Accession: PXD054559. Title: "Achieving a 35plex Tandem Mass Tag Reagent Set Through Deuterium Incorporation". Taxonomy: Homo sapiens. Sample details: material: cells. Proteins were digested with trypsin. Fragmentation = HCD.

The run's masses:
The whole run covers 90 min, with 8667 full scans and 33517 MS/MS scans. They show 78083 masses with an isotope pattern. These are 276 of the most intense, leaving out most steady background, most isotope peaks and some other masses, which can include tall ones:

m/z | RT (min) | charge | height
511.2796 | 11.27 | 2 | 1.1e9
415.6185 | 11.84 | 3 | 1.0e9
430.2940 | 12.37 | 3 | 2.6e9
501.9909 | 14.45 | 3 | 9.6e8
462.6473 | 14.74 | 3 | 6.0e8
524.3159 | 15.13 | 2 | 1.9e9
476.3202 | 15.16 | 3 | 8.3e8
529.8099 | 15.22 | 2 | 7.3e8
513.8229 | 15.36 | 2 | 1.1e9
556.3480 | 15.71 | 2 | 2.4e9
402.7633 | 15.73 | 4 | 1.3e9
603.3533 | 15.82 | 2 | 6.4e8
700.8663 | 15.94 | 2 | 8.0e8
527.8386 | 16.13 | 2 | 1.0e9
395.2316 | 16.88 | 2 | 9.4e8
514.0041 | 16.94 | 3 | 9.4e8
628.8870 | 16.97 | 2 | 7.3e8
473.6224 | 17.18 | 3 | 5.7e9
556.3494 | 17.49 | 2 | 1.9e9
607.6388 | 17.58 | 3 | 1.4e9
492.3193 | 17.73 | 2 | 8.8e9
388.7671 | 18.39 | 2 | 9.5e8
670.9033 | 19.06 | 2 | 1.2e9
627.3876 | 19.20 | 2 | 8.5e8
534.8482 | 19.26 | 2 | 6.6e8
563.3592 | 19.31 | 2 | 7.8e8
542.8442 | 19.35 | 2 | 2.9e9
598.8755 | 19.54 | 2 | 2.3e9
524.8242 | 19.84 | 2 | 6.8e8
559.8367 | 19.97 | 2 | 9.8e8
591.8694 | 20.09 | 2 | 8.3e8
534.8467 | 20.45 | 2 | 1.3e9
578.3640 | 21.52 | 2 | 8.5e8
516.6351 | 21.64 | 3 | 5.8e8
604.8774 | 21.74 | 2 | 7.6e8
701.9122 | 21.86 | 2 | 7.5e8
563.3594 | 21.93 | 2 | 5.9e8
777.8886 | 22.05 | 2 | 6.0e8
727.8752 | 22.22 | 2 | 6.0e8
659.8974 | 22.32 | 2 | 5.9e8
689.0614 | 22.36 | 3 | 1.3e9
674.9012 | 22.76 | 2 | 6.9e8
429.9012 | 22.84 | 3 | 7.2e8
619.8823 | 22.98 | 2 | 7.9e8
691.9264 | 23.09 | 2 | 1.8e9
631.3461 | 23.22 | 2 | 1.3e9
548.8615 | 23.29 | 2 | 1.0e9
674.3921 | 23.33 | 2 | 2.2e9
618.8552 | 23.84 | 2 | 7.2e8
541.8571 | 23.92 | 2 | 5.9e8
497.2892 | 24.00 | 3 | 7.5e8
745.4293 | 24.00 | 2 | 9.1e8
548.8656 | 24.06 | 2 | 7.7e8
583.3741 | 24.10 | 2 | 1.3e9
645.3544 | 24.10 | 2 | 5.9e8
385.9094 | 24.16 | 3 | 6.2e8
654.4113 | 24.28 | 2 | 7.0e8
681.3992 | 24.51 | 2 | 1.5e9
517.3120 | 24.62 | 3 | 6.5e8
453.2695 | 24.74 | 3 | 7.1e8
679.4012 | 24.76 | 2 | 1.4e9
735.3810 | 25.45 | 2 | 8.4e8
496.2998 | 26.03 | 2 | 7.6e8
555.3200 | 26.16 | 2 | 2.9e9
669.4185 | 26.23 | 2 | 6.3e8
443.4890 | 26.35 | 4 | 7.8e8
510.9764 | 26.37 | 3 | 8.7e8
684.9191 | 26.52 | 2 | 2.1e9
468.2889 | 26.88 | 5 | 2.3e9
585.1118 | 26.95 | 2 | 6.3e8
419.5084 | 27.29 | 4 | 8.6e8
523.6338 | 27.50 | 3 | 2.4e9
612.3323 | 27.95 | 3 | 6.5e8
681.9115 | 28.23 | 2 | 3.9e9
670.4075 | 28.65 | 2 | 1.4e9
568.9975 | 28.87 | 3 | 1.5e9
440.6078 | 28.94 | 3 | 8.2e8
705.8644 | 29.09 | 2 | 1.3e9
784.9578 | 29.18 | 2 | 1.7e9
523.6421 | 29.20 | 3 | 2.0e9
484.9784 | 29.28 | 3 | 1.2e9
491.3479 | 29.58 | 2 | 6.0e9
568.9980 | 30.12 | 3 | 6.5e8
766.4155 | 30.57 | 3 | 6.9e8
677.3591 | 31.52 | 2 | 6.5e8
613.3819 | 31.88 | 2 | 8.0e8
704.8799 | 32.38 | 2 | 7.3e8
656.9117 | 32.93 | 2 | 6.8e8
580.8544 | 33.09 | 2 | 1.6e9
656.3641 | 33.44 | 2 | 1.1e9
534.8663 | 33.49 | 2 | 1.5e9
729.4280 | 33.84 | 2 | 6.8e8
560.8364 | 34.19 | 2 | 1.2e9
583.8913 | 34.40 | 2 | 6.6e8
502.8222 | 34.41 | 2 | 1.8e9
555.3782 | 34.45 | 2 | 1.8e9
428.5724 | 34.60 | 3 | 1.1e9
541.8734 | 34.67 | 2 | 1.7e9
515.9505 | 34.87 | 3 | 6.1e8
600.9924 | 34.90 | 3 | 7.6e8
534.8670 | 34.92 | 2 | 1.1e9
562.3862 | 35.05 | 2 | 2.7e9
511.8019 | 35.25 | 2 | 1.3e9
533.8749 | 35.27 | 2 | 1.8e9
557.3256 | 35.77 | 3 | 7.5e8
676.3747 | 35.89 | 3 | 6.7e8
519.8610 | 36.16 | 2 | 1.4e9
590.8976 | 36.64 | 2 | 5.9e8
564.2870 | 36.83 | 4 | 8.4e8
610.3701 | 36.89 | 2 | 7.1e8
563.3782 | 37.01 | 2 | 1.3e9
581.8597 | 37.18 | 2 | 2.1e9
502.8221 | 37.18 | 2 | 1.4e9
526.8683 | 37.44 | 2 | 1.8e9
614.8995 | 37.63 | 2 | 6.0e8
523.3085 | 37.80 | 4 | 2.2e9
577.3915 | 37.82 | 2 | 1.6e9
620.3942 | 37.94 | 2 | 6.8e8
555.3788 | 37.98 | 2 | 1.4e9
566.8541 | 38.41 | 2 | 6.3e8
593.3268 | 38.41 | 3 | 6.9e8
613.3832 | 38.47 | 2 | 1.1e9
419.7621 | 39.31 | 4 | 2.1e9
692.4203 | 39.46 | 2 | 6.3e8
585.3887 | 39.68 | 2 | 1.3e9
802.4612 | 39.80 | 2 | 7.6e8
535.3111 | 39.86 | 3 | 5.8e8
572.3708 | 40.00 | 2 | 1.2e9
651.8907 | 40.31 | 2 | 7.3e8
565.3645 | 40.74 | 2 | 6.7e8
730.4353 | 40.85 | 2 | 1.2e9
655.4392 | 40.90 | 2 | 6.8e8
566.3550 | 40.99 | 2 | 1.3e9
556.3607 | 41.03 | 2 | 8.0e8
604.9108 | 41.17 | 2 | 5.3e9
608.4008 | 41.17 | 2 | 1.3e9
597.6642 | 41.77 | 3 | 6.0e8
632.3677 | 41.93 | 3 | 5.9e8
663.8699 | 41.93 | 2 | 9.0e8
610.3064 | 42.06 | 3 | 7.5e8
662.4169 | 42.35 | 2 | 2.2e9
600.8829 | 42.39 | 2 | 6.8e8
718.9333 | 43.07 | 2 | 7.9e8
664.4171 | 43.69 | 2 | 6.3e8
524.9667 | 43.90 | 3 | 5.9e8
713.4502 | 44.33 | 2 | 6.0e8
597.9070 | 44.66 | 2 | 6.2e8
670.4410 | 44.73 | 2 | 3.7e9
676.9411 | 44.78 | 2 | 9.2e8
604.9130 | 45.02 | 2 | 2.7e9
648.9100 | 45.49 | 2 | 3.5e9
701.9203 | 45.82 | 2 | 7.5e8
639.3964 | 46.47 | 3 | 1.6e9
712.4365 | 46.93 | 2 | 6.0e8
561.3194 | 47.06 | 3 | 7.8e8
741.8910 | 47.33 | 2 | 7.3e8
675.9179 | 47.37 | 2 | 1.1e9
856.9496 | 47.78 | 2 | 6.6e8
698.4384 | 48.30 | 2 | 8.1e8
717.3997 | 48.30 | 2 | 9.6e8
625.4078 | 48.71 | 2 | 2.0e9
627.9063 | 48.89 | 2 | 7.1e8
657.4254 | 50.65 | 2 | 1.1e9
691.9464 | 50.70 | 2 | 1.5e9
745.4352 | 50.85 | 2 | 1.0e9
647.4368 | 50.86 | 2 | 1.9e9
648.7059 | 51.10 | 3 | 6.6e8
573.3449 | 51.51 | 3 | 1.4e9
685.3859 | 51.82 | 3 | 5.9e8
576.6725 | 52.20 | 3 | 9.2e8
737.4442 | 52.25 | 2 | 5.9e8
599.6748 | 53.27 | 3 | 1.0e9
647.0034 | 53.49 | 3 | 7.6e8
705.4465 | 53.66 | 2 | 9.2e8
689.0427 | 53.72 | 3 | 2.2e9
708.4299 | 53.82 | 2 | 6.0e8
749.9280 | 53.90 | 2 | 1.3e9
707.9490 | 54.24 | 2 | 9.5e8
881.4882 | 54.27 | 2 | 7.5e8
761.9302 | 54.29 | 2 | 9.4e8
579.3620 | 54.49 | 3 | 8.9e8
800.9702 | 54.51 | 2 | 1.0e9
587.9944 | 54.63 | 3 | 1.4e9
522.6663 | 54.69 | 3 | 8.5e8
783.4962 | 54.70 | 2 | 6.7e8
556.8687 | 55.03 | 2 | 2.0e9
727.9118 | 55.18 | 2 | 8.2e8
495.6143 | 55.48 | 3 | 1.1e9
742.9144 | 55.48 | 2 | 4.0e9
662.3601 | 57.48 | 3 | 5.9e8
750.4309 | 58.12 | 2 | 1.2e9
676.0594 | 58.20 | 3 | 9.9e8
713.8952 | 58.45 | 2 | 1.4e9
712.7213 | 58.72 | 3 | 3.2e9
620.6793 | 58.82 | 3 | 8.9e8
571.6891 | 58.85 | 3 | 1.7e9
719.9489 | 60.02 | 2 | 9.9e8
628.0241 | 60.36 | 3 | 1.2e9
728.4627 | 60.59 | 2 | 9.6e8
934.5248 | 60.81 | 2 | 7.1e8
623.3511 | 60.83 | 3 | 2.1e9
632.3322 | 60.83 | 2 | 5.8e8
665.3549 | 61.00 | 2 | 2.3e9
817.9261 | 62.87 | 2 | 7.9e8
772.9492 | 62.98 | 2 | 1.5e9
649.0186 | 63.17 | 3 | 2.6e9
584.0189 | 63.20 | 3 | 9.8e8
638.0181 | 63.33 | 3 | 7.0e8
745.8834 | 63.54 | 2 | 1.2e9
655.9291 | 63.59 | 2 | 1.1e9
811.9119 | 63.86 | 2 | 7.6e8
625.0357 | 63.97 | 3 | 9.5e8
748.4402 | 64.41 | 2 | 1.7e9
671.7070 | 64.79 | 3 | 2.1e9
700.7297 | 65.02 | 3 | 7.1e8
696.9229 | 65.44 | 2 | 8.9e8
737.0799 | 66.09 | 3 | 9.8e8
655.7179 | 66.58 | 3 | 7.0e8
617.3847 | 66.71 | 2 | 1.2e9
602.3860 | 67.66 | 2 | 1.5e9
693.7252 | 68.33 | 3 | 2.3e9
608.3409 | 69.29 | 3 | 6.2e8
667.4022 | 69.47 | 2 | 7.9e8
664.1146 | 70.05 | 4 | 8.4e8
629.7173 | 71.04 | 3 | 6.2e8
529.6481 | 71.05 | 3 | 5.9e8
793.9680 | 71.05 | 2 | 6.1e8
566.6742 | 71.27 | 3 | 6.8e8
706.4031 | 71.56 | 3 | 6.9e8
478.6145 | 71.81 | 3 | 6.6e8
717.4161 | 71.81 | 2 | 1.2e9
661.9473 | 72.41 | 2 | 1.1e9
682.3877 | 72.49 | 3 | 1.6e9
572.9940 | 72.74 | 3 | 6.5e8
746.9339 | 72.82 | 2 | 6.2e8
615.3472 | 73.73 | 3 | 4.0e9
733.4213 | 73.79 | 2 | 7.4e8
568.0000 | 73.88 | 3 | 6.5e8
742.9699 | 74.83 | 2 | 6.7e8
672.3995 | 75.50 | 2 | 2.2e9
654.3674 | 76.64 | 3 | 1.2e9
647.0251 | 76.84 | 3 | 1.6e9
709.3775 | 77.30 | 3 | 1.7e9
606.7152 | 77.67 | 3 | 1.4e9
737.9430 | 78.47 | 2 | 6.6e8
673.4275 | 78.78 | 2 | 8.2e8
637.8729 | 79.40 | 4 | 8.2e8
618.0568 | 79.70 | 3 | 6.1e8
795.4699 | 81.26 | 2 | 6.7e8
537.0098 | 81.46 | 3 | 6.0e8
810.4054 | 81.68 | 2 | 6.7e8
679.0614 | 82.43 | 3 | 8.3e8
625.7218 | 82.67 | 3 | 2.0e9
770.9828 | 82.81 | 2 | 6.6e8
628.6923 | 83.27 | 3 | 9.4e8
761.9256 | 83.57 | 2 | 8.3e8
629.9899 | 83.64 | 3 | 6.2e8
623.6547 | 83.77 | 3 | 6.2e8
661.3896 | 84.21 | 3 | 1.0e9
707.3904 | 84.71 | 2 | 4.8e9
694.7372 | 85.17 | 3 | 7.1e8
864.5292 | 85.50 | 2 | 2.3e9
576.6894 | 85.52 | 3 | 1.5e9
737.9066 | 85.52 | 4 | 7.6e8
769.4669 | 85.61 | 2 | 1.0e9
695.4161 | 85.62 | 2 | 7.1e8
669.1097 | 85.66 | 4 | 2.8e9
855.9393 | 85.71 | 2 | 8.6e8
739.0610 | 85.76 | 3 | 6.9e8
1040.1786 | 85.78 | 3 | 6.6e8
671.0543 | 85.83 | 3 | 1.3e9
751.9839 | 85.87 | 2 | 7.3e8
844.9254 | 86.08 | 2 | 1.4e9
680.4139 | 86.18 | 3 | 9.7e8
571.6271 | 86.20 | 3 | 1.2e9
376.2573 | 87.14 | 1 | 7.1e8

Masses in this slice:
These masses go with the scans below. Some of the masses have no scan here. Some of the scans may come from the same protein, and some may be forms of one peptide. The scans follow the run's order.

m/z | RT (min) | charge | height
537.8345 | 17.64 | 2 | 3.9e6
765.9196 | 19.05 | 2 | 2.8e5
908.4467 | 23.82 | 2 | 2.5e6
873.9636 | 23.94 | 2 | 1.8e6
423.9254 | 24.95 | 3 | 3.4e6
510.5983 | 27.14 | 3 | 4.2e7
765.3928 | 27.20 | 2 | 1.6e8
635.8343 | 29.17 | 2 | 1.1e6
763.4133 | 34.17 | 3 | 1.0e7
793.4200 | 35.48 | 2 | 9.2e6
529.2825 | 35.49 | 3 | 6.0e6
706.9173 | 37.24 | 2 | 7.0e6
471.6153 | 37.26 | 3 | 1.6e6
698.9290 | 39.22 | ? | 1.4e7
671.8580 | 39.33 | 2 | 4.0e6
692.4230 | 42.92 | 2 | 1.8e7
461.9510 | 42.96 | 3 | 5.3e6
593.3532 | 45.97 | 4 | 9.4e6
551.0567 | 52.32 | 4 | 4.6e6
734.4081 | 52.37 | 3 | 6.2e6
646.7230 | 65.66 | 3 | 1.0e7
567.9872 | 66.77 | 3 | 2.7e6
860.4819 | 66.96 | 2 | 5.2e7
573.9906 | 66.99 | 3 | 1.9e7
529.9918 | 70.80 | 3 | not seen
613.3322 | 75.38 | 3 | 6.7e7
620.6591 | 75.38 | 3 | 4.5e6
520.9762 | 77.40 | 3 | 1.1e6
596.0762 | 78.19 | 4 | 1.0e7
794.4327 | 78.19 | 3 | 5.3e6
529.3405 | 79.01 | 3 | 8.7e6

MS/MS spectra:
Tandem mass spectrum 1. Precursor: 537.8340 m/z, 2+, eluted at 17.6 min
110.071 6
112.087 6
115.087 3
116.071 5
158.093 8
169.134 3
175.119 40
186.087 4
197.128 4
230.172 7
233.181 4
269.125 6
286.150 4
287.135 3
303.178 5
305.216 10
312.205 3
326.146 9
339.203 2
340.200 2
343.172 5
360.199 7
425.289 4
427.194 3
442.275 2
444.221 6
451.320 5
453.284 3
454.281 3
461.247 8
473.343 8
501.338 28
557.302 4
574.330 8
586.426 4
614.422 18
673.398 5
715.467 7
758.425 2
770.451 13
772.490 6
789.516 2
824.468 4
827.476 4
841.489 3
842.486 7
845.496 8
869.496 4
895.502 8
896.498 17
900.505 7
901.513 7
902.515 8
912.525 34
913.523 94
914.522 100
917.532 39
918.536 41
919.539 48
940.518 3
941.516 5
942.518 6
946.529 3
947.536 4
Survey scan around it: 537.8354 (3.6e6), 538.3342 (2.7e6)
Peptide call: [TMTpro]-PVLTGQR (prob. 0.99)
From: eIF5-mimic protein 1 (BZW2, Q9Y6E2)
Annotation:
- 112.087: imm R-NH3
- 158.093: y1-NH3
- 175.119: y1
- 269.125: internal TGQ-H2O
- 286.150: y2-NH3
- 287.135: internal TGQ
- 303.178: y2
- 305.216: cleaved tag
- 343.172: y3-NH3
- 360.199: y3
- 444.221: y4-NH3
- 461.247: y4
- 473.343: a2
- 501.338: b2
- 557.302: y5-NH3
- 574.330: y5
- 586.426: a3
- 614.422: b3
- 673.398: y6
- 715.467: b4
- 772.490: b5

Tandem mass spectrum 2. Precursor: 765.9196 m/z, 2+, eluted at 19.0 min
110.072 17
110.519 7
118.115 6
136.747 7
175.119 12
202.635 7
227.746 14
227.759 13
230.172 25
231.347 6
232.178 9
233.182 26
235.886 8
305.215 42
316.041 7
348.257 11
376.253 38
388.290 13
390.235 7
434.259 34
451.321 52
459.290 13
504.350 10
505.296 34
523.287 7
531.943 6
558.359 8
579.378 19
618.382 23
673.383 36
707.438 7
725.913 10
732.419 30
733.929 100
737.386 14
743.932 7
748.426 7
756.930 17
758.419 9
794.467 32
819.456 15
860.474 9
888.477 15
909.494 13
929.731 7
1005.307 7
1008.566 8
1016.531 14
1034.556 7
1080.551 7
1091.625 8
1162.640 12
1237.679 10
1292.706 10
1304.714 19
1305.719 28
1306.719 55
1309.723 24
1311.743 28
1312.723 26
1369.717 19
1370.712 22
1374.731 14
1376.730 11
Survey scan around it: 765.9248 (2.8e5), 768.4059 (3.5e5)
Peptide call: [TMTpro]-AM[Oxidation]VDSQQK[TMTpro] (prob. 0.90)
From: Dystonin (DST, Q03001)
Annotation:
- 305.215: cleaved tag
- 348.257: a1
- 376.253: b1
- 451.321: y1
- 459.290: b2-CH4SO
- 523.287: b2
- 558.359: b3-CH4SO
- 579.378: y2
- 673.383: b4-CH4SO
- 707.438: y3
- 733.929: prec-CH4SO++
- 737.386: b4
- 756.930: prec-H2O++
- 794.467: y4
- 888.477: b6-CH4SO
- 909.494: y5
- 1008.566: y6
- 1016.531: b7-CH4SO
- 1080.551: b7

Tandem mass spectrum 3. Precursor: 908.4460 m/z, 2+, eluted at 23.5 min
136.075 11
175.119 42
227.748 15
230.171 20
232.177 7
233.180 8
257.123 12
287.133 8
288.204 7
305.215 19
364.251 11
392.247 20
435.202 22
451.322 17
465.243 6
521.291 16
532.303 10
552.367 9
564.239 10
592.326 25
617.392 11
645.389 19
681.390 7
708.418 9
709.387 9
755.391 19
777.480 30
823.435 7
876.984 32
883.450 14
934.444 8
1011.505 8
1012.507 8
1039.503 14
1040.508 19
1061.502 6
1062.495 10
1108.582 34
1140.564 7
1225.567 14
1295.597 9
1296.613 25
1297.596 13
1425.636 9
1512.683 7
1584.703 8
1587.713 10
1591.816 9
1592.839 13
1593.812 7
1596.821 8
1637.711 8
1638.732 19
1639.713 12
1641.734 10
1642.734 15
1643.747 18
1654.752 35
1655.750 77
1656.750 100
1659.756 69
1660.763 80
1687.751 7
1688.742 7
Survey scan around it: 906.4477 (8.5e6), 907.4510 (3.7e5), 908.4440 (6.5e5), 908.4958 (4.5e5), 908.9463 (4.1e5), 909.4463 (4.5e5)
Peptide call: [TMTpro]-SEAYQQQIEMER (prob. 0.99)
From: Dystonin (DST, Q03001)
Annotation:
- 136.075: imm Y
- 175.119: y1
- 287.133: y2-NH3
- 305.215: cleaved tag
- 364.251: a1
- 392.247: b1
- 435.202: y3
- 521.291: b2
- 564.239: y4
- 592.326: b3
- 755.391: b4
- 883.450: b5
- 1011.505: b6
- 1012.507: b6 iso1
- 1061.502: y8
- 1295.597: y10

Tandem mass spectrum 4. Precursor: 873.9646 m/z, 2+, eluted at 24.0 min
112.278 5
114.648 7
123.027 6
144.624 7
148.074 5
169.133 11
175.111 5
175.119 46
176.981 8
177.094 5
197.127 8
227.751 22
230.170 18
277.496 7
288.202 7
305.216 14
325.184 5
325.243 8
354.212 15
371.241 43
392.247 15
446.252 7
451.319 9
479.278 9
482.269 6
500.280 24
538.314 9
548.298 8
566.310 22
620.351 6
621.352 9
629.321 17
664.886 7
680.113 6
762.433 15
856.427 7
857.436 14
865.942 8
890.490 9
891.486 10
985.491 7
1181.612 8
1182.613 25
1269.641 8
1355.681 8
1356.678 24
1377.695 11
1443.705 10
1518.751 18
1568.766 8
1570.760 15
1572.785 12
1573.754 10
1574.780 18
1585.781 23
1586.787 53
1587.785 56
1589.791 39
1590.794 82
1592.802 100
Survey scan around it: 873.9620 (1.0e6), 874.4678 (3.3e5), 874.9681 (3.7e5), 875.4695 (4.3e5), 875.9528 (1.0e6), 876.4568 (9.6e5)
Peptide call: [TMTpro]-SSSPVQVEEEPVR (prob. 0.99)
From: Phosphatase and actin regulator 4 (PHACTR4, Q8IZ21)
Annotation:
- 175.119: y1
- 305.216: cleaved tag
- 354.212: y3-NH3
- 371.241: y3
- 392.247: b1
- 479.278: b2
- 482.269: y4-H2O
- 500.280: y4
- 538.314: a3
- 548.298: b3-H2O
- 566.310: b3
- 629.321: y5
- 762.433: b5
- 857.436: y7
- 890.490: b6
- 891.486: b6 iso1
- 985.491: y8
- 1181.612: y10
- 1355.681: y12

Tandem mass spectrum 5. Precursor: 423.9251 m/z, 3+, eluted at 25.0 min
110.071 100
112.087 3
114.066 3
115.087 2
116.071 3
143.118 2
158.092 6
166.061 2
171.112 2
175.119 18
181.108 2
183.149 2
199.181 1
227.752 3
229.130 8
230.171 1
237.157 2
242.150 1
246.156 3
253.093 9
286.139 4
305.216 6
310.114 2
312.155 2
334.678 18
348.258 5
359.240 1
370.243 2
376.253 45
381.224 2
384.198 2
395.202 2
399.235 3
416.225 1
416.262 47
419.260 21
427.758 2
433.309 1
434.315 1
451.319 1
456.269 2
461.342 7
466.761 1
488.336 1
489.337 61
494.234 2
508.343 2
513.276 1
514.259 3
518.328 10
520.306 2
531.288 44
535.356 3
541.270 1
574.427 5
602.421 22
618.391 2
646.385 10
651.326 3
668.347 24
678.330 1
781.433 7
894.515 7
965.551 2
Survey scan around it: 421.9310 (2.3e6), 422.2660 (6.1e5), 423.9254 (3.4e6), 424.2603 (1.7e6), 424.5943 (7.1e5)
Peptide call: [TMTpro]-ALIHDGLAR (prob. 0.99)
From: Small ribosomal subunit protein eS12 (RPS12, P25398)
Annotation:
- 110.071: imm H
- 112.087: imm R-NH3
- 143.118: internal GL-CO
- 158.092: y1-NH3
- 171.112: internal GL
- 175.119: y1
- 229.130: y2-NH3
- 242.150: internal GLA
- 246.156: y2
- 253.093: internal HD
- 286.139: internal DGL
- 305.216: cleaved tag
- 310.114: internal HDG
- 334.678: y6++
- 348.258: a1
- 359.240: y3
- 370.243: b4++
- 376.253: b1
- 399.235: y4-NH3
- 416.262: y4
- 427.758: b5++
- 456.269: b6++
- 461.342: a2
- 489.337: b2
- 513.276: y5-H2O
- 514.259: y5-NH3
- 531.288: y5
- 574.427: a3
- 602.421: b3
- 651.326: y6-NH3
- 668.347: y6
- 781.433: y7
- 894.515: y8

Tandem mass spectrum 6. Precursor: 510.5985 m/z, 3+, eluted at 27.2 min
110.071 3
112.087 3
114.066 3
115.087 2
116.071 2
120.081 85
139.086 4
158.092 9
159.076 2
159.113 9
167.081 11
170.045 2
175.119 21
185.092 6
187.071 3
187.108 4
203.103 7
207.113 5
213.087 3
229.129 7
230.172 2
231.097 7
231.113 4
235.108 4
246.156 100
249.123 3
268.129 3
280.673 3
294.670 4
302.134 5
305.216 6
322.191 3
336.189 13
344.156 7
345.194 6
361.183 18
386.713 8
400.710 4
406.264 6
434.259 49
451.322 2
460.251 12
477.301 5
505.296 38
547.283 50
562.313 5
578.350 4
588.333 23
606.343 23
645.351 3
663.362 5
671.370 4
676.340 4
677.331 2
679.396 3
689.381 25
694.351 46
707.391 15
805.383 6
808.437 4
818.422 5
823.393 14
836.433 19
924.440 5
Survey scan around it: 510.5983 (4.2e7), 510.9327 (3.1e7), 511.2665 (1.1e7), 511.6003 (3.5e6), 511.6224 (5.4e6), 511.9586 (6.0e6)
Peptide call: [TMTpro]-EATTEFSVDAR (prob. 0.99)
From: Filamin-A (FLNA, P21333)
Annotation:
- 112.087: imm R-NH3
- 120.081: imm F
- 158.092: y1-NH3
- 159.076: internal DA-CO
- 159.113: internal SV-CO
- 175.119: y1
- 185.092: internal TT-H2O
- 187.071: internal DA
- 187.108: internal SV
- 203.103: internal TT
- 207.113: internal FS-CO
- 213.087: internal TE-H2O
- 229.129: y2-NH3
- 231.097: internal TE
- 235.108: internal FS
- 246.156: y2
- 302.134: internal SVD
- 305.216: cleaved tag
- 344.156: y3-NH3
- 361.183: y3
- 406.264: a1
- 434.259: b1
- 460.251: y4
- 477.301: a2
- 505.296: b2
- 547.283: y5
- 578.350: a3
- 588.333: b3-H2O
- 606.343: b3
- 676.340: y6-H2O
- 677.331: y6-NH3
- 679.396: a4
- 689.381: b4-H2O
- 694.351: y6
- 707.391: b4
- 805.383: y7-H2O
- 808.437: a5
- 818.422: b5-H2O
- 823.393: y7
- 836.433: b5
- 924.440: y8

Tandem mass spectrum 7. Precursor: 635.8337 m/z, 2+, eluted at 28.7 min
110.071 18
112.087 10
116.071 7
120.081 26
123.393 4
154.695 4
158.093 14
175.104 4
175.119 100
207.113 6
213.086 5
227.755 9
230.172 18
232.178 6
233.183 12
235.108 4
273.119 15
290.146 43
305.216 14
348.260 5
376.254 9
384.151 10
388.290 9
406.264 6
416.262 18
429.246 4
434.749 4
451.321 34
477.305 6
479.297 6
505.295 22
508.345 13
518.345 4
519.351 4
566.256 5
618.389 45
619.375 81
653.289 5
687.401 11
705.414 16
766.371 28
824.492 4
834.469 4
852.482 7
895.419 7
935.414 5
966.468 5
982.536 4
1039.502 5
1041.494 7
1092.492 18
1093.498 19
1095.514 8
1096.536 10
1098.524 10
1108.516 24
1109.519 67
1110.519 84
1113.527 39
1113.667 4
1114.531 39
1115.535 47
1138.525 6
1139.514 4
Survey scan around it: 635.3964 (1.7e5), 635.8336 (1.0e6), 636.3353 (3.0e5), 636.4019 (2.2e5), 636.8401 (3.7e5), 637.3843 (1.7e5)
Peptide call: [TMTpro]-AEISFEDR (prob. 0.99)
From: Filamin-A (FLNA, P21333)
Annotation:
- 112.087: imm R-NH3
- 120.081: imm F
- 158.093: y1-NH3
- 175.119: y1
- 273.119: y2-NH3
- 290.146: y2
- 305.216: cleaved tag
- 348.260: a1
- 376.254: b1
- 477.305: a2
- 505.295: b2
- 566.256: y4
- 618.389: b3
- 653.289: y5
- 687.401: b4-H2O
- 705.414: b4
- 766.371: y6
- 834.469: b5-H2O
- 852.482: b5
- 895.419: y7
- 1096.536: b7

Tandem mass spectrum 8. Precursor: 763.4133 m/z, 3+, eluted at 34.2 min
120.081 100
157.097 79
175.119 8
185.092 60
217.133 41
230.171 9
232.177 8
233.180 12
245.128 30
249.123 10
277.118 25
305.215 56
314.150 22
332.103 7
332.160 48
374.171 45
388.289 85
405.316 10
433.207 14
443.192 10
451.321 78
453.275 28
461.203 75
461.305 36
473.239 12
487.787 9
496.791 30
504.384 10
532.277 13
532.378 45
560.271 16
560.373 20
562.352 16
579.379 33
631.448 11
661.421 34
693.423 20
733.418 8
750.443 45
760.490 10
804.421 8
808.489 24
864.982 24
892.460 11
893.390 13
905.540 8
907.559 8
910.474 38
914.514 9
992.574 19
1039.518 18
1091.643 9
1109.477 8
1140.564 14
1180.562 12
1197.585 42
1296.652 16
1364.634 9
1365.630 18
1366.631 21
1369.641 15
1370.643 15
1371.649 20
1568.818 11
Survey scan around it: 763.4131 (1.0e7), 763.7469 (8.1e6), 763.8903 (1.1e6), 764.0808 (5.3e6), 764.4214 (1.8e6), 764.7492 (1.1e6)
Peptide call: SPFEVK[TMTpro]VGTEC[Carbamidomethyl]GNQK[TMTpro] (prob. 0.99)
From: Filamin-A (FLNA, P21333)
Annotation:
- 120.081: imm F
- 157.097: a2
- 185.092: b2
- 217.133: internal PF-CO
- 245.128: internal PF
- 249.123: internal FE-CO
- 277.118: internal FE
- 305.215: cleaved tag
- 314.150: b3-H2O
- 332.103: internal C[Carbamidomethyl]GN
- 332.160: b3
- 374.171: internal PFE
- 433.207: a4
- 443.192: b4-H2O
- 451.321: y1
- 461.203: b4
- 473.239: internal PFEV
- 487.787: b6-H2O++
- 496.791: b6++
- 504.384: internal VK[TMTpro]-CO
- 532.277: a5
- 532.378: internal VK[TMTpro]
- 560.271: b5
- 562.352: y2-NH3
- 579.379: y2
- 631.448: internal VK[TMTpro]V
- 661.421: internal EVK[TMTpro]
- 693.423: y3
- 733.418: y4-NH3
- 750.443: y4
- 760.490: internal EVK[TMTpro]V
- 808.489: internal FEVK[TMTpro]
- 864.982: y10++
- 905.540: internal PFEVK[TMTpro]
- 910.474: y5
- 914.514: y11++
- 992.574: b6
- 1039.518: y6
- 1091.643: b7
- 1140.564: y7
- 1180.562: y8-NH3
- 1197.585: y8
- 1296.652: y9

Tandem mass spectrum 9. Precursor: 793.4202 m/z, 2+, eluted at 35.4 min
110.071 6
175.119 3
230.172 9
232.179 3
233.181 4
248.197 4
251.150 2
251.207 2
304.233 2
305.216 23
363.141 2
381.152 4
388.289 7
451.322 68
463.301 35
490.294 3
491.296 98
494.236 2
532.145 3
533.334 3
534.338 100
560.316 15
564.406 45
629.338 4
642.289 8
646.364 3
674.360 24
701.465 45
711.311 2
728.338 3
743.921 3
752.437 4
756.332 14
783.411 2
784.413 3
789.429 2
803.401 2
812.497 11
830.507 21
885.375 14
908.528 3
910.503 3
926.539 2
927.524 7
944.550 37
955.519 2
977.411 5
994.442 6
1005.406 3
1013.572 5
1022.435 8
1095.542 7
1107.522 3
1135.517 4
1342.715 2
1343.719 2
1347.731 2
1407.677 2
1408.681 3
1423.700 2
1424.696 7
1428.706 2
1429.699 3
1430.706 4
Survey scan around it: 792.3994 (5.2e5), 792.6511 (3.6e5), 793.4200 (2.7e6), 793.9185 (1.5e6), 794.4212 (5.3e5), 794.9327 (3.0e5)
Peptide call: [TMTpro]-WC[Trioxidation]NEHLK[TMTpro] (prob. 0.90)
From: Filamin-A (FLNA, P21333) (or a close relative)
Annotation:
- 110.071: imm H
- 251.150: internal HL
- 305.216: cleaved tag
- 363.141: internal NEH-H2O
- 381.152: internal NEH
- 451.322: y1
- 463.301: a1
- 491.296: b1
- 494.236: internal NEHL
- 532.145: internal C[Trioxidation]NEH
- 564.406: y2
- 642.289: b2
- 701.465: y3
- 728.338: a3
- 756.332: b3
- 784.413: prec-H2O++
- 812.497: y4-H2O
- 830.507: y4
- 885.375: b4
- 926.539: y5-H2O
- 927.524: y5-NH3
- 944.550: y5
- 994.442: a5
- 1005.406: b5-NH3
- 1022.435: b5
- 1095.542: y6
- 1107.522: a6
- 1135.517: b6

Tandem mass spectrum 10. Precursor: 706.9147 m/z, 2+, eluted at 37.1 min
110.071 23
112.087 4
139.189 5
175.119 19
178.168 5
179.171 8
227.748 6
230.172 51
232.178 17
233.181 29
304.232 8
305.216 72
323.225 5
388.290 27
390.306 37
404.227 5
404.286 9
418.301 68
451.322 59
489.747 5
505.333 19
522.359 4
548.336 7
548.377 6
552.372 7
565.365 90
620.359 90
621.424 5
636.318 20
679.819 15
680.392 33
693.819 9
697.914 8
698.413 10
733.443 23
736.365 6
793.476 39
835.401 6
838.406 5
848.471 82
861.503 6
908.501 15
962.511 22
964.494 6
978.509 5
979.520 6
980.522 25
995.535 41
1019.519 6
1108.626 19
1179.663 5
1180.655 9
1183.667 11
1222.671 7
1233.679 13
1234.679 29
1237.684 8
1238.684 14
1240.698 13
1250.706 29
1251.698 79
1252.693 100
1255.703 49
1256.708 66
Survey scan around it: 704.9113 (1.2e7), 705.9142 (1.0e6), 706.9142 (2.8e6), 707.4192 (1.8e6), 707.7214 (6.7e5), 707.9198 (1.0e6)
Peptide call: [TMTpro]-LSDLDNK[TMTpro] (prob. 0.99)
From: Dystonin (DST, Q03001)
Annotation:
- 305.216: cleaved tag
- 390.306: a1
- 418.301: b1
- 451.322: y1
- 505.333: b2
- 548.336: y2-NH3
- 565.365: y2
- 620.359: b3
- 680.392: y3
- 697.914: prec-H2O++
- 698.413: prec-H2O++ iso1
- 733.443: b4
- 793.476: y4
- 848.471: b5
- 908.501: y5
- 962.511: b6
- 978.509: y6-NH3
- 979.520: y6-NH3 iso1
- 995.535: y6

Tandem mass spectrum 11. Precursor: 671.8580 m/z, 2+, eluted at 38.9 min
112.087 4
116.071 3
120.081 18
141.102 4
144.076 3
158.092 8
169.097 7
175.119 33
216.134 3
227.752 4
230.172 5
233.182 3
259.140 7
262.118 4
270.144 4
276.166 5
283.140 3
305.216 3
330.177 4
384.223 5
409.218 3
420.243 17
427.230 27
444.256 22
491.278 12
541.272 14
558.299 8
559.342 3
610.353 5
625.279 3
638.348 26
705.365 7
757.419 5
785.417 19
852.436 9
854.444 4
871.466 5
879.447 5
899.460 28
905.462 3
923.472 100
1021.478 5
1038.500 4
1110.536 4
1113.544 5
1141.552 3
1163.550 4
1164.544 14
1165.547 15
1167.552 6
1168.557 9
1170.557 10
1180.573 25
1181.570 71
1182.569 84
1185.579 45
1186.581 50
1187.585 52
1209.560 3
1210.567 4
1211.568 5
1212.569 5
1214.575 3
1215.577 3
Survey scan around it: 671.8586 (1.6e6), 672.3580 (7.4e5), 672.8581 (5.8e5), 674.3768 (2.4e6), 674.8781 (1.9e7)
Peptide call: [TMTpro]-DAFFNPATR (prob. 0.99)
From: Anoctamin-6 (ANO6, Q4KMQ2)
Annotation:
- 112.087: imm R-NH3
- 120.081: imm F
- 141.102: internal PA-CO
- 158.092: y1-NH3
- 169.097: internal PA
- 175.119: y1
- 259.140: y2-NH3
- 262.118: internal FN
- 270.144: internal PAT
- 276.166: y2
- 283.140: internal NPA
- 305.216: cleaved tag
- 330.177: y3-NH3
- 420.243: b1
- 427.230: y4-NH3
- 444.256: y4
- 491.278: b2
- 541.272: y5-NH3
- 558.299: y5
- 610.353: a3
- 638.348: b3
- 705.365: y6
- 757.419: a4
- 785.417: b4
- 852.436: y7
- 871.466: a5
- 899.460: b5
- 905.462: y8-H2O
- 923.472: y8

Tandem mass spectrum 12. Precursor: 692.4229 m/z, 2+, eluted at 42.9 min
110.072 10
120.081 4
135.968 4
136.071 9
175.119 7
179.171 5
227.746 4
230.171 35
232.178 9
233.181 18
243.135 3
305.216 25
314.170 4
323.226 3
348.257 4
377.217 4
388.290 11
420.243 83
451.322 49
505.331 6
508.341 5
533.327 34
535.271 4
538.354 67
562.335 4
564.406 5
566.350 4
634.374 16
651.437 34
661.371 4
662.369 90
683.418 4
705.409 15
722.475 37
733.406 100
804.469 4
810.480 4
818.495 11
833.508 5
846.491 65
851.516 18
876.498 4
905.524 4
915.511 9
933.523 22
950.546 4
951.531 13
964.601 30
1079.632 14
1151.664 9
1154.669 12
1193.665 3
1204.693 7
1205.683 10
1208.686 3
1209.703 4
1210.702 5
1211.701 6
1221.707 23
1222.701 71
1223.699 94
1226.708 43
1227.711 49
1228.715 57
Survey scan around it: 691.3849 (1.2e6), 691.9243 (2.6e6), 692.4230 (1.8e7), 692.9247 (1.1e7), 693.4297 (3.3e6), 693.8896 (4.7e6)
Peptide call: [TMTpro]-DLEALSK[TMTpro] (prob. 0.99)
From: Dystonin (DST, Q03001)
Annotation:
- 243.135: internal LE
- 305.216: cleaved tag
- 314.170: internal LEA
- 420.243: b1
- 451.322: y1
- 505.331: a2
- 533.327: b2
- 538.354: y2
- 634.374: a3
- 651.437: y3
- 662.369: b3
- 683.418: prec-H2O++
- 705.409: a4
- 722.475: y4
- 733.406: b4
- 818.495: a5
- 833.508: y5-H2O
- 846.491: b5
- 851.516: y5
- 905.524: a6
- 915.511: b6-H2O
- 933.523: b6
- 964.601: y6

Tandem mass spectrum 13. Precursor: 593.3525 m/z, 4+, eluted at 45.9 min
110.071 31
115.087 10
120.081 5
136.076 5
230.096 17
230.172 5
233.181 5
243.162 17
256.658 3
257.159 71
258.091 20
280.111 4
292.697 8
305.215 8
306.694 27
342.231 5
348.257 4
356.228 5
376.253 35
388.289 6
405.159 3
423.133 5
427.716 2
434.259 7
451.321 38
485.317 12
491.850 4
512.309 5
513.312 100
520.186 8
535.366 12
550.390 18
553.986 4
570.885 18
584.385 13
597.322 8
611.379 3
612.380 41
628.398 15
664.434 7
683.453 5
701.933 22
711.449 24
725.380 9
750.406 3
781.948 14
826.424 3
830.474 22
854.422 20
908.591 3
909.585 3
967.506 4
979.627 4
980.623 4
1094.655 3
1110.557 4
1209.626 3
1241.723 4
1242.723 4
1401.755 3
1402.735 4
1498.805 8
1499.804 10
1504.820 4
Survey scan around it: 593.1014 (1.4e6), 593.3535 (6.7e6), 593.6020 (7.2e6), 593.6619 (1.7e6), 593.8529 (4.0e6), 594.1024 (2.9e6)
Peptide call: [TMTpro]-AHVVPC[Carbamidomethyl]FDASK[TMTpro]VK[TMTpro] (prob. 0.99)
From: Filamin-A (FLNA, P21333)
Annotation:
- 110.071: imm H
- 120.081: imm F
- 230.096: internal PC[Carbamidomethyl]-CO
- 257.159: b2++
- 258.091: internal PC[Carbamidomethyl]
- 305.215: cleaved tag
- 306.694: b3++
- 348.257: a1
- 356.228: b4++
- 376.253: b1
- 405.159: internal PC[Carbamidomethyl]F
- 423.133: internal C[Carbamidomethyl]FD
- 451.321: y1
- 485.317: a2
- 491.850: y3++
- 513.312: b2
- 520.186: internal PC[Carbamidomethyl]FD
- 535.366: y4++
- 550.390: y2
- 553.986: y9+++
- 570.885: y5++
- 584.385: a3
- 612.380: b3
- 628.398: y6++
- 683.453: a4
- 701.933: y7++
- 711.449: b4
- 781.948: y8++
- 830.474: y9++

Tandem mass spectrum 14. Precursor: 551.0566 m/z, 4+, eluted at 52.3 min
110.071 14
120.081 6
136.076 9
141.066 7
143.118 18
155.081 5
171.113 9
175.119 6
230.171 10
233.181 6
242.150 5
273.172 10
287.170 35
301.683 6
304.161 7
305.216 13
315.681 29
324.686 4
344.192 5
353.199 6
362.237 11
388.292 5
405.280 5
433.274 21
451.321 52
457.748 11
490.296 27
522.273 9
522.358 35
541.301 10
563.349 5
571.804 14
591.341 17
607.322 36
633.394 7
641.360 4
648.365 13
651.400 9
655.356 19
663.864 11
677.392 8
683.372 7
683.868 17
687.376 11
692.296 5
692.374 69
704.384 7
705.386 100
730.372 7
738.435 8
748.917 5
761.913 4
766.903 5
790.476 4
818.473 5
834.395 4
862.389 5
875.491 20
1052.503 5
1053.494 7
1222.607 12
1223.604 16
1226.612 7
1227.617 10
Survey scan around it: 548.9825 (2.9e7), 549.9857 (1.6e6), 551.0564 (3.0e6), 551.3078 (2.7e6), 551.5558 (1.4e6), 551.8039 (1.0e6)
Peptide call: [TMTpro]-GAGTGGLGLAVEGPSEAK[TMTpro] and a sodium ion in place of a proton (+21.982 Da), position not fixed by the fragments (prob. 0.90)
From: Filamin-A (FLNA, P21333)
Annotation:
- 143.118: internal GL-CO
- 155.081: internal GP
- 171.113: internal GL
- 242.150: internal GLA
- 305.216: cleaved tag
- 362.237: b1
- 405.280: a2
- 433.274: b2
- 451.321: y1
- 490.296: b3
- 522.273: y7++
- 522.358: y2
- 563.349: a4
- 571.804: y8++
- 591.341: b4
- 607.322: y9++
- 633.394: y3-H2O
- 648.365: b5
- 651.400: y3
- 655.356: y10-NH3++
- 663.864: y10++
- 677.392: a6
- 683.372: y11-H2O++
- 683.868: y11-NH3++
- 687.376: b6-H2O
- 692.374: y11++
- 705.386: b6
- 738.435: y4
- 748.917: y12++
- 790.476: a7
- 818.473: b7
- 875.491: b8

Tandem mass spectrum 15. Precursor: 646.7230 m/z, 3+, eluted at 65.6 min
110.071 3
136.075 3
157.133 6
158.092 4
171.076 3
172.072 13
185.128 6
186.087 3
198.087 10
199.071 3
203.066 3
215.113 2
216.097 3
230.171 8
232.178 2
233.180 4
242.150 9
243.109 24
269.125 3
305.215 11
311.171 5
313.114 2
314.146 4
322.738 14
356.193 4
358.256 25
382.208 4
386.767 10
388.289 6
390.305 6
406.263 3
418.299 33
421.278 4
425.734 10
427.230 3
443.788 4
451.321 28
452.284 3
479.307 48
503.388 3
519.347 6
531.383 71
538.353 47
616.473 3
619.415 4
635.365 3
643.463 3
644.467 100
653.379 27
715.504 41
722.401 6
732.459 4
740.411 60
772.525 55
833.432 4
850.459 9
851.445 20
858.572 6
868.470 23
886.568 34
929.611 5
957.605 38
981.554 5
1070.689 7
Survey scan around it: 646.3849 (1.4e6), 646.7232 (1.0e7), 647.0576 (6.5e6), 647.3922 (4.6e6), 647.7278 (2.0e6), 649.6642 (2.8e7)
Peptide call: [TMTpro]-LILAGNALQSDSK[TMTpro] (prob. 0.99)
From: Dystonin (DST, Q03001)
Annotation:
- 157.133: internal LA-CO
- 158.092: internal NA-CO
- 172.072: internal GN
- 185.128: internal LA
- 186.087: internal NA
- 198.087: internal QS-H2O
- 203.066: internal SD
- 216.097: internal QS
- 242.150: internal LQ
- 243.109: internal AGN
- 305.215: cleaved tag
- 314.146: internal AGNA
- 356.193: internal LAGN
- 390.305: a1
- 418.299: b1
- 425.734: y5-H2O++
- 427.230: internal NALQ
- 451.321: y1
- 503.388: a2
- 531.383: b2
- 538.353: y2
- 616.473: a3
- 635.365: y3-H2O
- 644.467: b3
- 653.379: y3
- 715.504: b4
- 722.401: y4-H2O
- 740.411: y4
- 772.525: b5
- 850.459: y5-H2O
- 851.445: y5-NH3
- 858.572: a6
- 868.470: y5
- 886.568: b6
- 929.611: a7
- 957.605: b7
- 981.554: y6
- 1070.689: b8

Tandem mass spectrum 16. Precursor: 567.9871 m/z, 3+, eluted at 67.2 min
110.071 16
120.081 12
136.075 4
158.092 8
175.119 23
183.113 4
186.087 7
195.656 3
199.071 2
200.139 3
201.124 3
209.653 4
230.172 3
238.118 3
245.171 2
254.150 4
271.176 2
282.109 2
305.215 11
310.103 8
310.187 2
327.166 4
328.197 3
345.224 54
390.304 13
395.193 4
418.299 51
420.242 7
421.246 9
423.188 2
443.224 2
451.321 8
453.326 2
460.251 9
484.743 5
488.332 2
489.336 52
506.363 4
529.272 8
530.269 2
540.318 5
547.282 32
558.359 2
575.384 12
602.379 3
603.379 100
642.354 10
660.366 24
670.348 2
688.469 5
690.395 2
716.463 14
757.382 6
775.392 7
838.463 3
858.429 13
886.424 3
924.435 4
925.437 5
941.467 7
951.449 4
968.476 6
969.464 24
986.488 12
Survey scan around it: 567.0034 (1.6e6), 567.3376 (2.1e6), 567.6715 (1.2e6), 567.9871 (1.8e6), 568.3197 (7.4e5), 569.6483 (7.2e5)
Peptide call: [TMTpro]-IANLQT[Dehydrated]DLSDGLR (prob. 0.80); or [TMTpro]-IANLQTD[Dehydrated]LSDGLR (prob. 0.10)
Localization is not certain.
From: Filamin-A (FLNA, P21333)
Annotation for the leading candidate:
- 158.092: y1-NH3
- 175.119: y1
- 183.113: internal LS-H2O
- 186.087: internal AN
- 199.071: internal T[Dehydrated]D
- 201.124: internal LS
- 271.176: y2-NH3
- 305.215: cleaved tag
- 328.197: y3-NH3
- 345.224: y3
- 390.304: a1
- 418.299: b1
- 443.224: y4-NH3
- 460.251: y4
- 484.743: y9-H2O++
- 489.336: b2
- 529.272: y5-H2O
- 547.282: y5
- 575.384: a3
- 603.379: b3
- 642.354: y6-H2O
- 660.366: y6
- 688.469: a4
- 716.463: b4
- 757.382: y7-H2O
- 775.392: y7
- 858.429: y8
- 968.476: y9-H2O
- 969.464: y9-NH3
- 986.488: y9

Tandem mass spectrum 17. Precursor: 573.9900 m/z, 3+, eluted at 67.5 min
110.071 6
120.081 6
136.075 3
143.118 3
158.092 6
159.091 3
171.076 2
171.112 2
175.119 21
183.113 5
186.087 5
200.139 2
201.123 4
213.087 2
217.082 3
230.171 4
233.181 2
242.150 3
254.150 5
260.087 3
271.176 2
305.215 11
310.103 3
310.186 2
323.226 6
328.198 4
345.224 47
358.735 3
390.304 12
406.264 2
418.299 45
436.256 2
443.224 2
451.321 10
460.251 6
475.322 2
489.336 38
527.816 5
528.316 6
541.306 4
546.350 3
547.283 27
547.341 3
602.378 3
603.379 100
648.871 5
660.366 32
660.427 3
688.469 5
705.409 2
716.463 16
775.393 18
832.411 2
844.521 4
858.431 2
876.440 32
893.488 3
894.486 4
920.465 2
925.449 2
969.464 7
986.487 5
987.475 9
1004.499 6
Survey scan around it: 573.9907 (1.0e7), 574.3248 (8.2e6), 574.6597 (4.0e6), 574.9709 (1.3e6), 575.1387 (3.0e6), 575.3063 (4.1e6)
Peptide call: [TMTpro]-IANLQTDLSDGLR (prob. 0.99)
From: Filamin-A (FLNA, P21333)
Annotation:
- 143.118: internal GL-CO
- 158.092: y1-NH3
- 171.112: internal GL
- 175.119: y1
- 183.113: internal LS-H2O
- 186.087: internal AN
- 201.123: internal LS
- 217.082: internal TD
- 242.150: internal LQ
- 260.087: internal SDG
- 271.176: y2-NH3
- 305.215: cleaved tag
- 328.198: y3-NH3
- 345.224: y3
- 390.304: a1
- 418.299: b1
- 443.224: y4-NH3
- 460.251: y4
- 489.336: b2
- 547.283: y5
- 603.379: b3
- 660.366: y6
- 688.469: a4
- 716.463: b4
- 775.393: y7
- 844.521: b5
- 858.431: y8-H2O
- 876.440: y8
- 986.487: y9-H2O
- 987.475: y9-NH3
- 1004.499: y9

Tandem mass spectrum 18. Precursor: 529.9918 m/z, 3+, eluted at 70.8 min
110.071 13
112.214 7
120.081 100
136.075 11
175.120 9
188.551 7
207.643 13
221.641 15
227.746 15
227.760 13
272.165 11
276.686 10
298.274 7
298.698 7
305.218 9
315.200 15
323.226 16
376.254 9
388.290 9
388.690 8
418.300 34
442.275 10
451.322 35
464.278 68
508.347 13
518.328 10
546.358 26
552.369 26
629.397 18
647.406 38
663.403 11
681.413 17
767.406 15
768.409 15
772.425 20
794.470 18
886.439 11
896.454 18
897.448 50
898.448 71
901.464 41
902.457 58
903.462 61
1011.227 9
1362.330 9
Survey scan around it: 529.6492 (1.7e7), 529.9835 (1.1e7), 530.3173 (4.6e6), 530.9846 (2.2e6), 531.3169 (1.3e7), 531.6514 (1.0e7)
Peptide call: [TMTpro]-LQTFLETK[TMTpro] (prob. 0.99)
From: Dystonin (DST, Q03001)
Annotation:
- 120.081: imm F
- 276.686: y2++
- 305.218: cleaved tag
- 418.300: b1
- 451.322: y1
- 546.358: b2
- 552.369: y2
- 629.397: b3-H2O
- 647.406: b3
- 663.403: y3-H2O
- 681.413: y3
- 794.470: b4

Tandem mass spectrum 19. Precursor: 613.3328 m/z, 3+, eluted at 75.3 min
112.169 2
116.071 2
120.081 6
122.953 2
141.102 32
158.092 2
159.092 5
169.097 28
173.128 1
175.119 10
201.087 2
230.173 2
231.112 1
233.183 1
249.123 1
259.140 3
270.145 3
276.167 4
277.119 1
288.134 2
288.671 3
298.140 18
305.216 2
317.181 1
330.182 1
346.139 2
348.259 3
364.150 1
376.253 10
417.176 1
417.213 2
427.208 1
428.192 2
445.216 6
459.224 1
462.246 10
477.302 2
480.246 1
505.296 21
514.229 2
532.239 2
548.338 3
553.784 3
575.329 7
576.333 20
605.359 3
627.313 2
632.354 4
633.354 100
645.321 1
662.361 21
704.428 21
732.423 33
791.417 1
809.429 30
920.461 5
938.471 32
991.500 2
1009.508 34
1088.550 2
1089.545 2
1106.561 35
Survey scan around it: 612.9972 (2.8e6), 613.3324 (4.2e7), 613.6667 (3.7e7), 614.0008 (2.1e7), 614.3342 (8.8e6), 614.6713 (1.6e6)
Peptide call: [TMTpro]-AEAGVPAEFSIWTR (prob. 0.99)
From: Filamin-A (FLNA, P21333)
Annotation:
- 120.081: imm F
- 141.102: internal PA-CO
- 158.092: y1-NH3
- 159.092: imm W
- 169.097: internal PA
- 175.119: y1
- 201.087: internal EA
- 249.123: internal EF-CO
- 259.140: y2-NH3
- 276.167: y2
- 277.119: internal EF
- 288.134: internal WT
- 298.140: internal PAE
- 305.216: cleaved tag
- 346.139: internal EFS-H2O
- 348.259: a1
- 364.150: internal EFS
- 376.253: b1
- 445.216: y3-NH3
- 462.246: y3
- 477.302: a2
- 505.296: b2
- 532.239: internal PAEFS
- 548.338: a3
- 553.784: y9++
- 575.329: y4
- 576.333: b3
- 605.359: a4
- 633.354: b4
- 645.321: internal PAEFSI
- 662.361: y5
- 704.428: a5
- 732.423: b5
- 791.417: y6-H2O
- 809.429: y6
- 920.461: y7-H2O
- 938.471: y7
- 991.500: y8-H2O
- 1009.508: y8
- 1088.550: y9-H2O
- 1089.545: y9-NH3
- 1106.561: y9

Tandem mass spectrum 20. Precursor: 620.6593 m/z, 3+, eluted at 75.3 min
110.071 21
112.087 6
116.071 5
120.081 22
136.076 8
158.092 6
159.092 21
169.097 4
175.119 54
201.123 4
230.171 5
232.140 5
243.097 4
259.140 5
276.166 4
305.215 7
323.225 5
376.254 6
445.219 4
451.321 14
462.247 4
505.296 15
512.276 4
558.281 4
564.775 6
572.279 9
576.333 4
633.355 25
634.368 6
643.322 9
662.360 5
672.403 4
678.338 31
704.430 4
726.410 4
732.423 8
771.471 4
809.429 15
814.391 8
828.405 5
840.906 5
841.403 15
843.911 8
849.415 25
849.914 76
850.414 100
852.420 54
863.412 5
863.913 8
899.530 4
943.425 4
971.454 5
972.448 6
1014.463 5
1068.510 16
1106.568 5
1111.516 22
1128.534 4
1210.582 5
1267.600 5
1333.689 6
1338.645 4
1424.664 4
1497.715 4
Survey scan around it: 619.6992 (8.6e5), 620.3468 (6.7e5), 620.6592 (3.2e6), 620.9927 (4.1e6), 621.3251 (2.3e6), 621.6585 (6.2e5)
Against scan 19, the neutral mass is about 21.98 Da heavier. The peaks in common include that scan's b3, b4, b5, y1, y2, y3, y5 and y6. Shifted by that mass, divided by the ion's charge: that scan's y9 to 1128.534, y9++ to 564.775.
Peptide call: [TMTpro]-AEAGVPAEFSIWTR, carrying a sodium ion in place of a proton (+21.982 Da) at an undetermined site (prob. 0.90)
From: Filamin-A (FLNA, P21333)
Annotation:
- 112.087: imm R-NH3
- 120.081: imm F
- 158.092: y1-NH3
- 159.092: imm W
- 175.119: y1
- 259.140: y2-NH3
- 276.166: y2
- 305.215: cleaved tag
- 376.254: b1
- 445.219: y3-NH3
- 462.247: y3
- 505.296: b2
- 564.775: y9++
- 576.333: b3
- 633.355: b4
- 662.360: y5
- 678.338: y12++
- 704.430: a5
- 732.423: b5
- 809.429: y6
- 943.425: y7-NH3
- 1014.463: y8-NH3
- 1111.516: y9-NH3
- 1128.534: y9
- 1210.582: y10-NH3
- 1267.600: y11-NH3
- 1338.645: y12-NH3

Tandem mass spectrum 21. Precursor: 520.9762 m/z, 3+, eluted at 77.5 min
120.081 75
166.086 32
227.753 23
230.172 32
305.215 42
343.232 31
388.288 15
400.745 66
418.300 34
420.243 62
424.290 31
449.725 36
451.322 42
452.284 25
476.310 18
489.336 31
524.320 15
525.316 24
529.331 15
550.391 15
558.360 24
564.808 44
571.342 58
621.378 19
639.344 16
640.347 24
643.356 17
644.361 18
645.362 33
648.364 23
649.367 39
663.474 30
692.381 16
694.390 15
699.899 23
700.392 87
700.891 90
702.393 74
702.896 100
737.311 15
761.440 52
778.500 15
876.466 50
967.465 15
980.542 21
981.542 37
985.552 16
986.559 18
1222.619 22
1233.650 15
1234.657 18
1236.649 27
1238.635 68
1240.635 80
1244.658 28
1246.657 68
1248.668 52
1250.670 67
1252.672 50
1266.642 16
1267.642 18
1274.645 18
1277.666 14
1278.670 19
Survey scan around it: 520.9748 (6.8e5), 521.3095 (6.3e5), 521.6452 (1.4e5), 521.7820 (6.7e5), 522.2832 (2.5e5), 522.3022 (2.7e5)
Peptide call: [TMTpro]-FGHHDIVK[TMTpro] (prob. 0.70); or [TMTpro]-DIIDDLVK[TMTpro] with a sodium ion in place of a proton (+21.982 Da); the site is not settled (prob. 0.05)
Another sequence also explains some of the peaks.
Annotation for the leading candidate:
- 120.081: imm F
- 305.215: cleaved tag
- 424.290: a1
- 449.725: b5++
- 451.322: y1
- 452.284: b1
- 550.391: y2
- 663.474: y3
- 778.500: y4

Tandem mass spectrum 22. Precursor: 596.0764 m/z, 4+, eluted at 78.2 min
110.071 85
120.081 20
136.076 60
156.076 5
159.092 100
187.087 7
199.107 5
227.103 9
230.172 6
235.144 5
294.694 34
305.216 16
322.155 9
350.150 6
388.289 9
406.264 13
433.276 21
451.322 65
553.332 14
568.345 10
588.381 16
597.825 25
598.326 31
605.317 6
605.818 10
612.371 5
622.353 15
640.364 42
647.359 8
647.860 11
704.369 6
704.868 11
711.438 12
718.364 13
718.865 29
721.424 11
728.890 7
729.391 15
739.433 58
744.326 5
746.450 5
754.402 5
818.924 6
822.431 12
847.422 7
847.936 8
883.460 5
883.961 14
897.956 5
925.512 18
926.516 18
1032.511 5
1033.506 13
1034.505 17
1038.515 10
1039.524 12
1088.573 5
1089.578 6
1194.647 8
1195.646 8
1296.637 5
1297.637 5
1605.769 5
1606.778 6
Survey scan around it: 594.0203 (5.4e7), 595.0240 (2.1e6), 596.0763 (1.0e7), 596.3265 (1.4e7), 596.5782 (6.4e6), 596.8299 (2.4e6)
Peptide call: [TMTpro]-TFSVWYVPEVTGTHK[TMTpro] with a sodium ion in place of a proton (+21.982 Da) (unlocalised) (prob. 0.90)
From: Filamin-A (FLNA, P21333)
Annotation:
- 110.071: imm H
- 120.081: imm F
- 136.076: imm Y
- 159.092: imm W
- 294.694: y2++
- 305.216: cleaved tag
- 322.155: internal WY-CO
- 350.150: internal WY
- 406.264: b1
- 451.322: y1
- 553.332: b2
- 588.381: y2
- 597.825: y8++
- 598.326: y8++ iso1
- 612.371: a3
- 622.353: b3-H2O
- 640.364: b3
- 647.359: y9++
- 647.860: y9++ iso1
- 711.438: a4
- 721.424: b4-H2O
- 728.890: y10++
- 739.433: b4
- 746.450: y4
- 925.512: b5
- 926.516: b5 iso1
- 1088.573: b6
- 1089.578: b6 iso1
- 1194.647: y8
- 1195.646: y8 iso1

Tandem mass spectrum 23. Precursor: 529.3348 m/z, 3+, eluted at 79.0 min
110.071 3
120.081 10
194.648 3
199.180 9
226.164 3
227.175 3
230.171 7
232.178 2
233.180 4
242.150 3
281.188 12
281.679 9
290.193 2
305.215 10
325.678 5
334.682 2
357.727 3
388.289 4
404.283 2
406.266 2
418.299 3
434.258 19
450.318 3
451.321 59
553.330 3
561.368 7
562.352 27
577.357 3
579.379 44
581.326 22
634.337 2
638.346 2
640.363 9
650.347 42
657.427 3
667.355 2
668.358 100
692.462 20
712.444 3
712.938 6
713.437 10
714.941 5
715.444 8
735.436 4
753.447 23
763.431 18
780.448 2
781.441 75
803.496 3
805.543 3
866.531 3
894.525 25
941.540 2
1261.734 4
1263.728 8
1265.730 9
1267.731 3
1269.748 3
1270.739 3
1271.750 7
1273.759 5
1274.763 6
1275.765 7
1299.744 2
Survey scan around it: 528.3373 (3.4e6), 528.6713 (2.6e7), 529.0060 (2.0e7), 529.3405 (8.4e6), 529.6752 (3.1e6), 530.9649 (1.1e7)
Peptide call: [TMTpro]-EFSILLQK[TMTpro] (prob. 0.99)
From: Dystonin (DST, Q03001)
Annotation:
- 120.081: imm F
- 199.180: internal IL-CO
- 226.164: y1++
- 227.175: internal IL
- 242.150: internal LQ
- 281.679: y2-NH3++
- 290.193: y2++
- 305.215: cleaved tag
- 406.266: a1
- 434.258: b1
- 451.321: y1
- 553.330: a2
- 561.368: y2-H2O
- 562.352: y2-NH3
- 579.379: y2
- 581.326: b2
- 640.363: a3
- 650.347: b3-H2O
- 668.358: b3
- 692.462: y3
- 753.447: a4
- 763.431: b4-H2O
- 781.441: b4
- 805.543: y4
- 866.531: a5
- 894.525: b5

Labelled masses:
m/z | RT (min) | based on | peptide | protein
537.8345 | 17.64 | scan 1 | [TMTpro]-PVLTGQR | BZW2
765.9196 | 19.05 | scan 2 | [TMTpro]-AM[Oxidation]VDSQQK[TMTpro] | DST
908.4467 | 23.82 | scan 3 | [TMTpro]-SEAYQQQIEMER | DST
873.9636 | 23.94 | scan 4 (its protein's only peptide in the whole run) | [TMTpro]-SSSPVQVEEEPVR | PHACTR4 (rests on one peptide)
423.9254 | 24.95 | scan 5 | [TMTpro]-ALIHDGLAR | RPS12
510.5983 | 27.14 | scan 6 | [TMTpro]-EATTEFSVDAR | FLNA
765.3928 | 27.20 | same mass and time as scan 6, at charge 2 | [TMTpro]-EATTEFSVDAR | FLNA
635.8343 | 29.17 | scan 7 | [TMTpro]-AEISFEDR | FLNA
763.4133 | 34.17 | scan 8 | SPFEVK[TMTpro]VGTEC[Carbamidomethyl]GNQK[TMTpro] | FLNA
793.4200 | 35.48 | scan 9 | [TMTpro]-WC[Trioxidation]NEHLK[TMTpro] | FLNA (or a close relative)
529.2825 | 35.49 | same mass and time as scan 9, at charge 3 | [TMTpro]-WC[Trioxidation]NEHLK[TMTpro] | FLNA (or a close relative)
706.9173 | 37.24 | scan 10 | [TMTpro]-LSDLDNK[TMTpro] | DST
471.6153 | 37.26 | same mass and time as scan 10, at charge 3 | [TMTpro]-LSDLDNK[TMTpro] | DST
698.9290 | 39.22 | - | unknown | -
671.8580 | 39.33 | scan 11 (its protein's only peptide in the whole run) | [TMTpro]-DAFFNPATR | ANO6 (rests on one peptide)
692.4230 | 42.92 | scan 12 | [TMTpro]-DLEALSK[TMTpro] | DST
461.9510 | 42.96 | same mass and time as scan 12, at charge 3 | [TMTpro]-DLEALSK[TMTpro] | DST
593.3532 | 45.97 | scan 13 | [TMTpro]-AHVVPC[Carbamidomethyl]FDASK[TMTpro]VK[TMTpro] | FLNA
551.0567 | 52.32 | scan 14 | [TMTpro]-GAGTGGLGLAVEGPSEAK[TMTpro], carrying a sodium ion in place of a proton (+21.982 Da) at an undetermined site | FLNA
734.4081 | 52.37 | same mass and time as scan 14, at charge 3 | [TMTpro]-GAGTGGLGLAVEGPSEAK[TMTpro] with a sodium ion in place of a proton (+21.982 Da) (unlocalised) | FLNA
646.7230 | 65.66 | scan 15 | [TMTpro]-LILAGNALQSDSK[TMTpro] | DST
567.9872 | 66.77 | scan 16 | [TMTpro]-IANLQT[Dehydrated]DLSDGLR (site uncertain) | FLNA
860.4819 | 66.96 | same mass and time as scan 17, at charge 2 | [TMTpro]-IANLQTDLSDGLR | FLNA
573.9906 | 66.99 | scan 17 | [TMTpro]-IANLQTDLSDGLR | FLNA
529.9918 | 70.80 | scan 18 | [TMTpro]-LQTFLETK[TMTpro] | DST
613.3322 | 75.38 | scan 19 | [TMTpro]-AEAGVPAEFSIWTR | FLNA
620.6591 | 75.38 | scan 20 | [TMTpro]-AEAGVPAEFSIWTR with a sodium ion in place of a proton (+21.982 Da) (unlocalised) | FLNA
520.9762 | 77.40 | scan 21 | [TMTpro]-FGHHDIVK[TMTpro] (uncertain) | -
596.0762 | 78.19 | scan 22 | [TMTpro]-TFSVWYVPEVTGTHK[TMTpro] with a sodium ion in place of a proton (+21.982 Da); the site is not settled | FLNA
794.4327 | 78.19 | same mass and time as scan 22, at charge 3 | [TMTpro]-TFSVWYVPEVTGTHK[TMTpro] and a sodium ion in place of a proton (+21.982 Da), position not fixed by the fragments | FLNA
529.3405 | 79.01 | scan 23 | [TMTpro]-EFSILLQK[TMTpro] | DST

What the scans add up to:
- Scans 2, 3, 10, 12, 15, 18 and 23: 7 peptides of Dystonin (DST, Q03001). These scans cover residues 404-416, 1374-1381, 4278-4285, 4752-4758, 5254-5260, 5292-5299 and 6315-6326 of its 7570 residues.
- Scans 6, 7, 8, 9, 13, 14, 16, 17, 19, 20 and 22: 9 peptides of Filamin-A (FLNA, P21333). These scans cover residues 52-58, 64-76, 341-355, 564-578, 1152-1164, 1273-1283, 1382-1399, 2251-2264 and 2281-2288 of its 2647 residues. 1 of the peptides could also come from a close relative.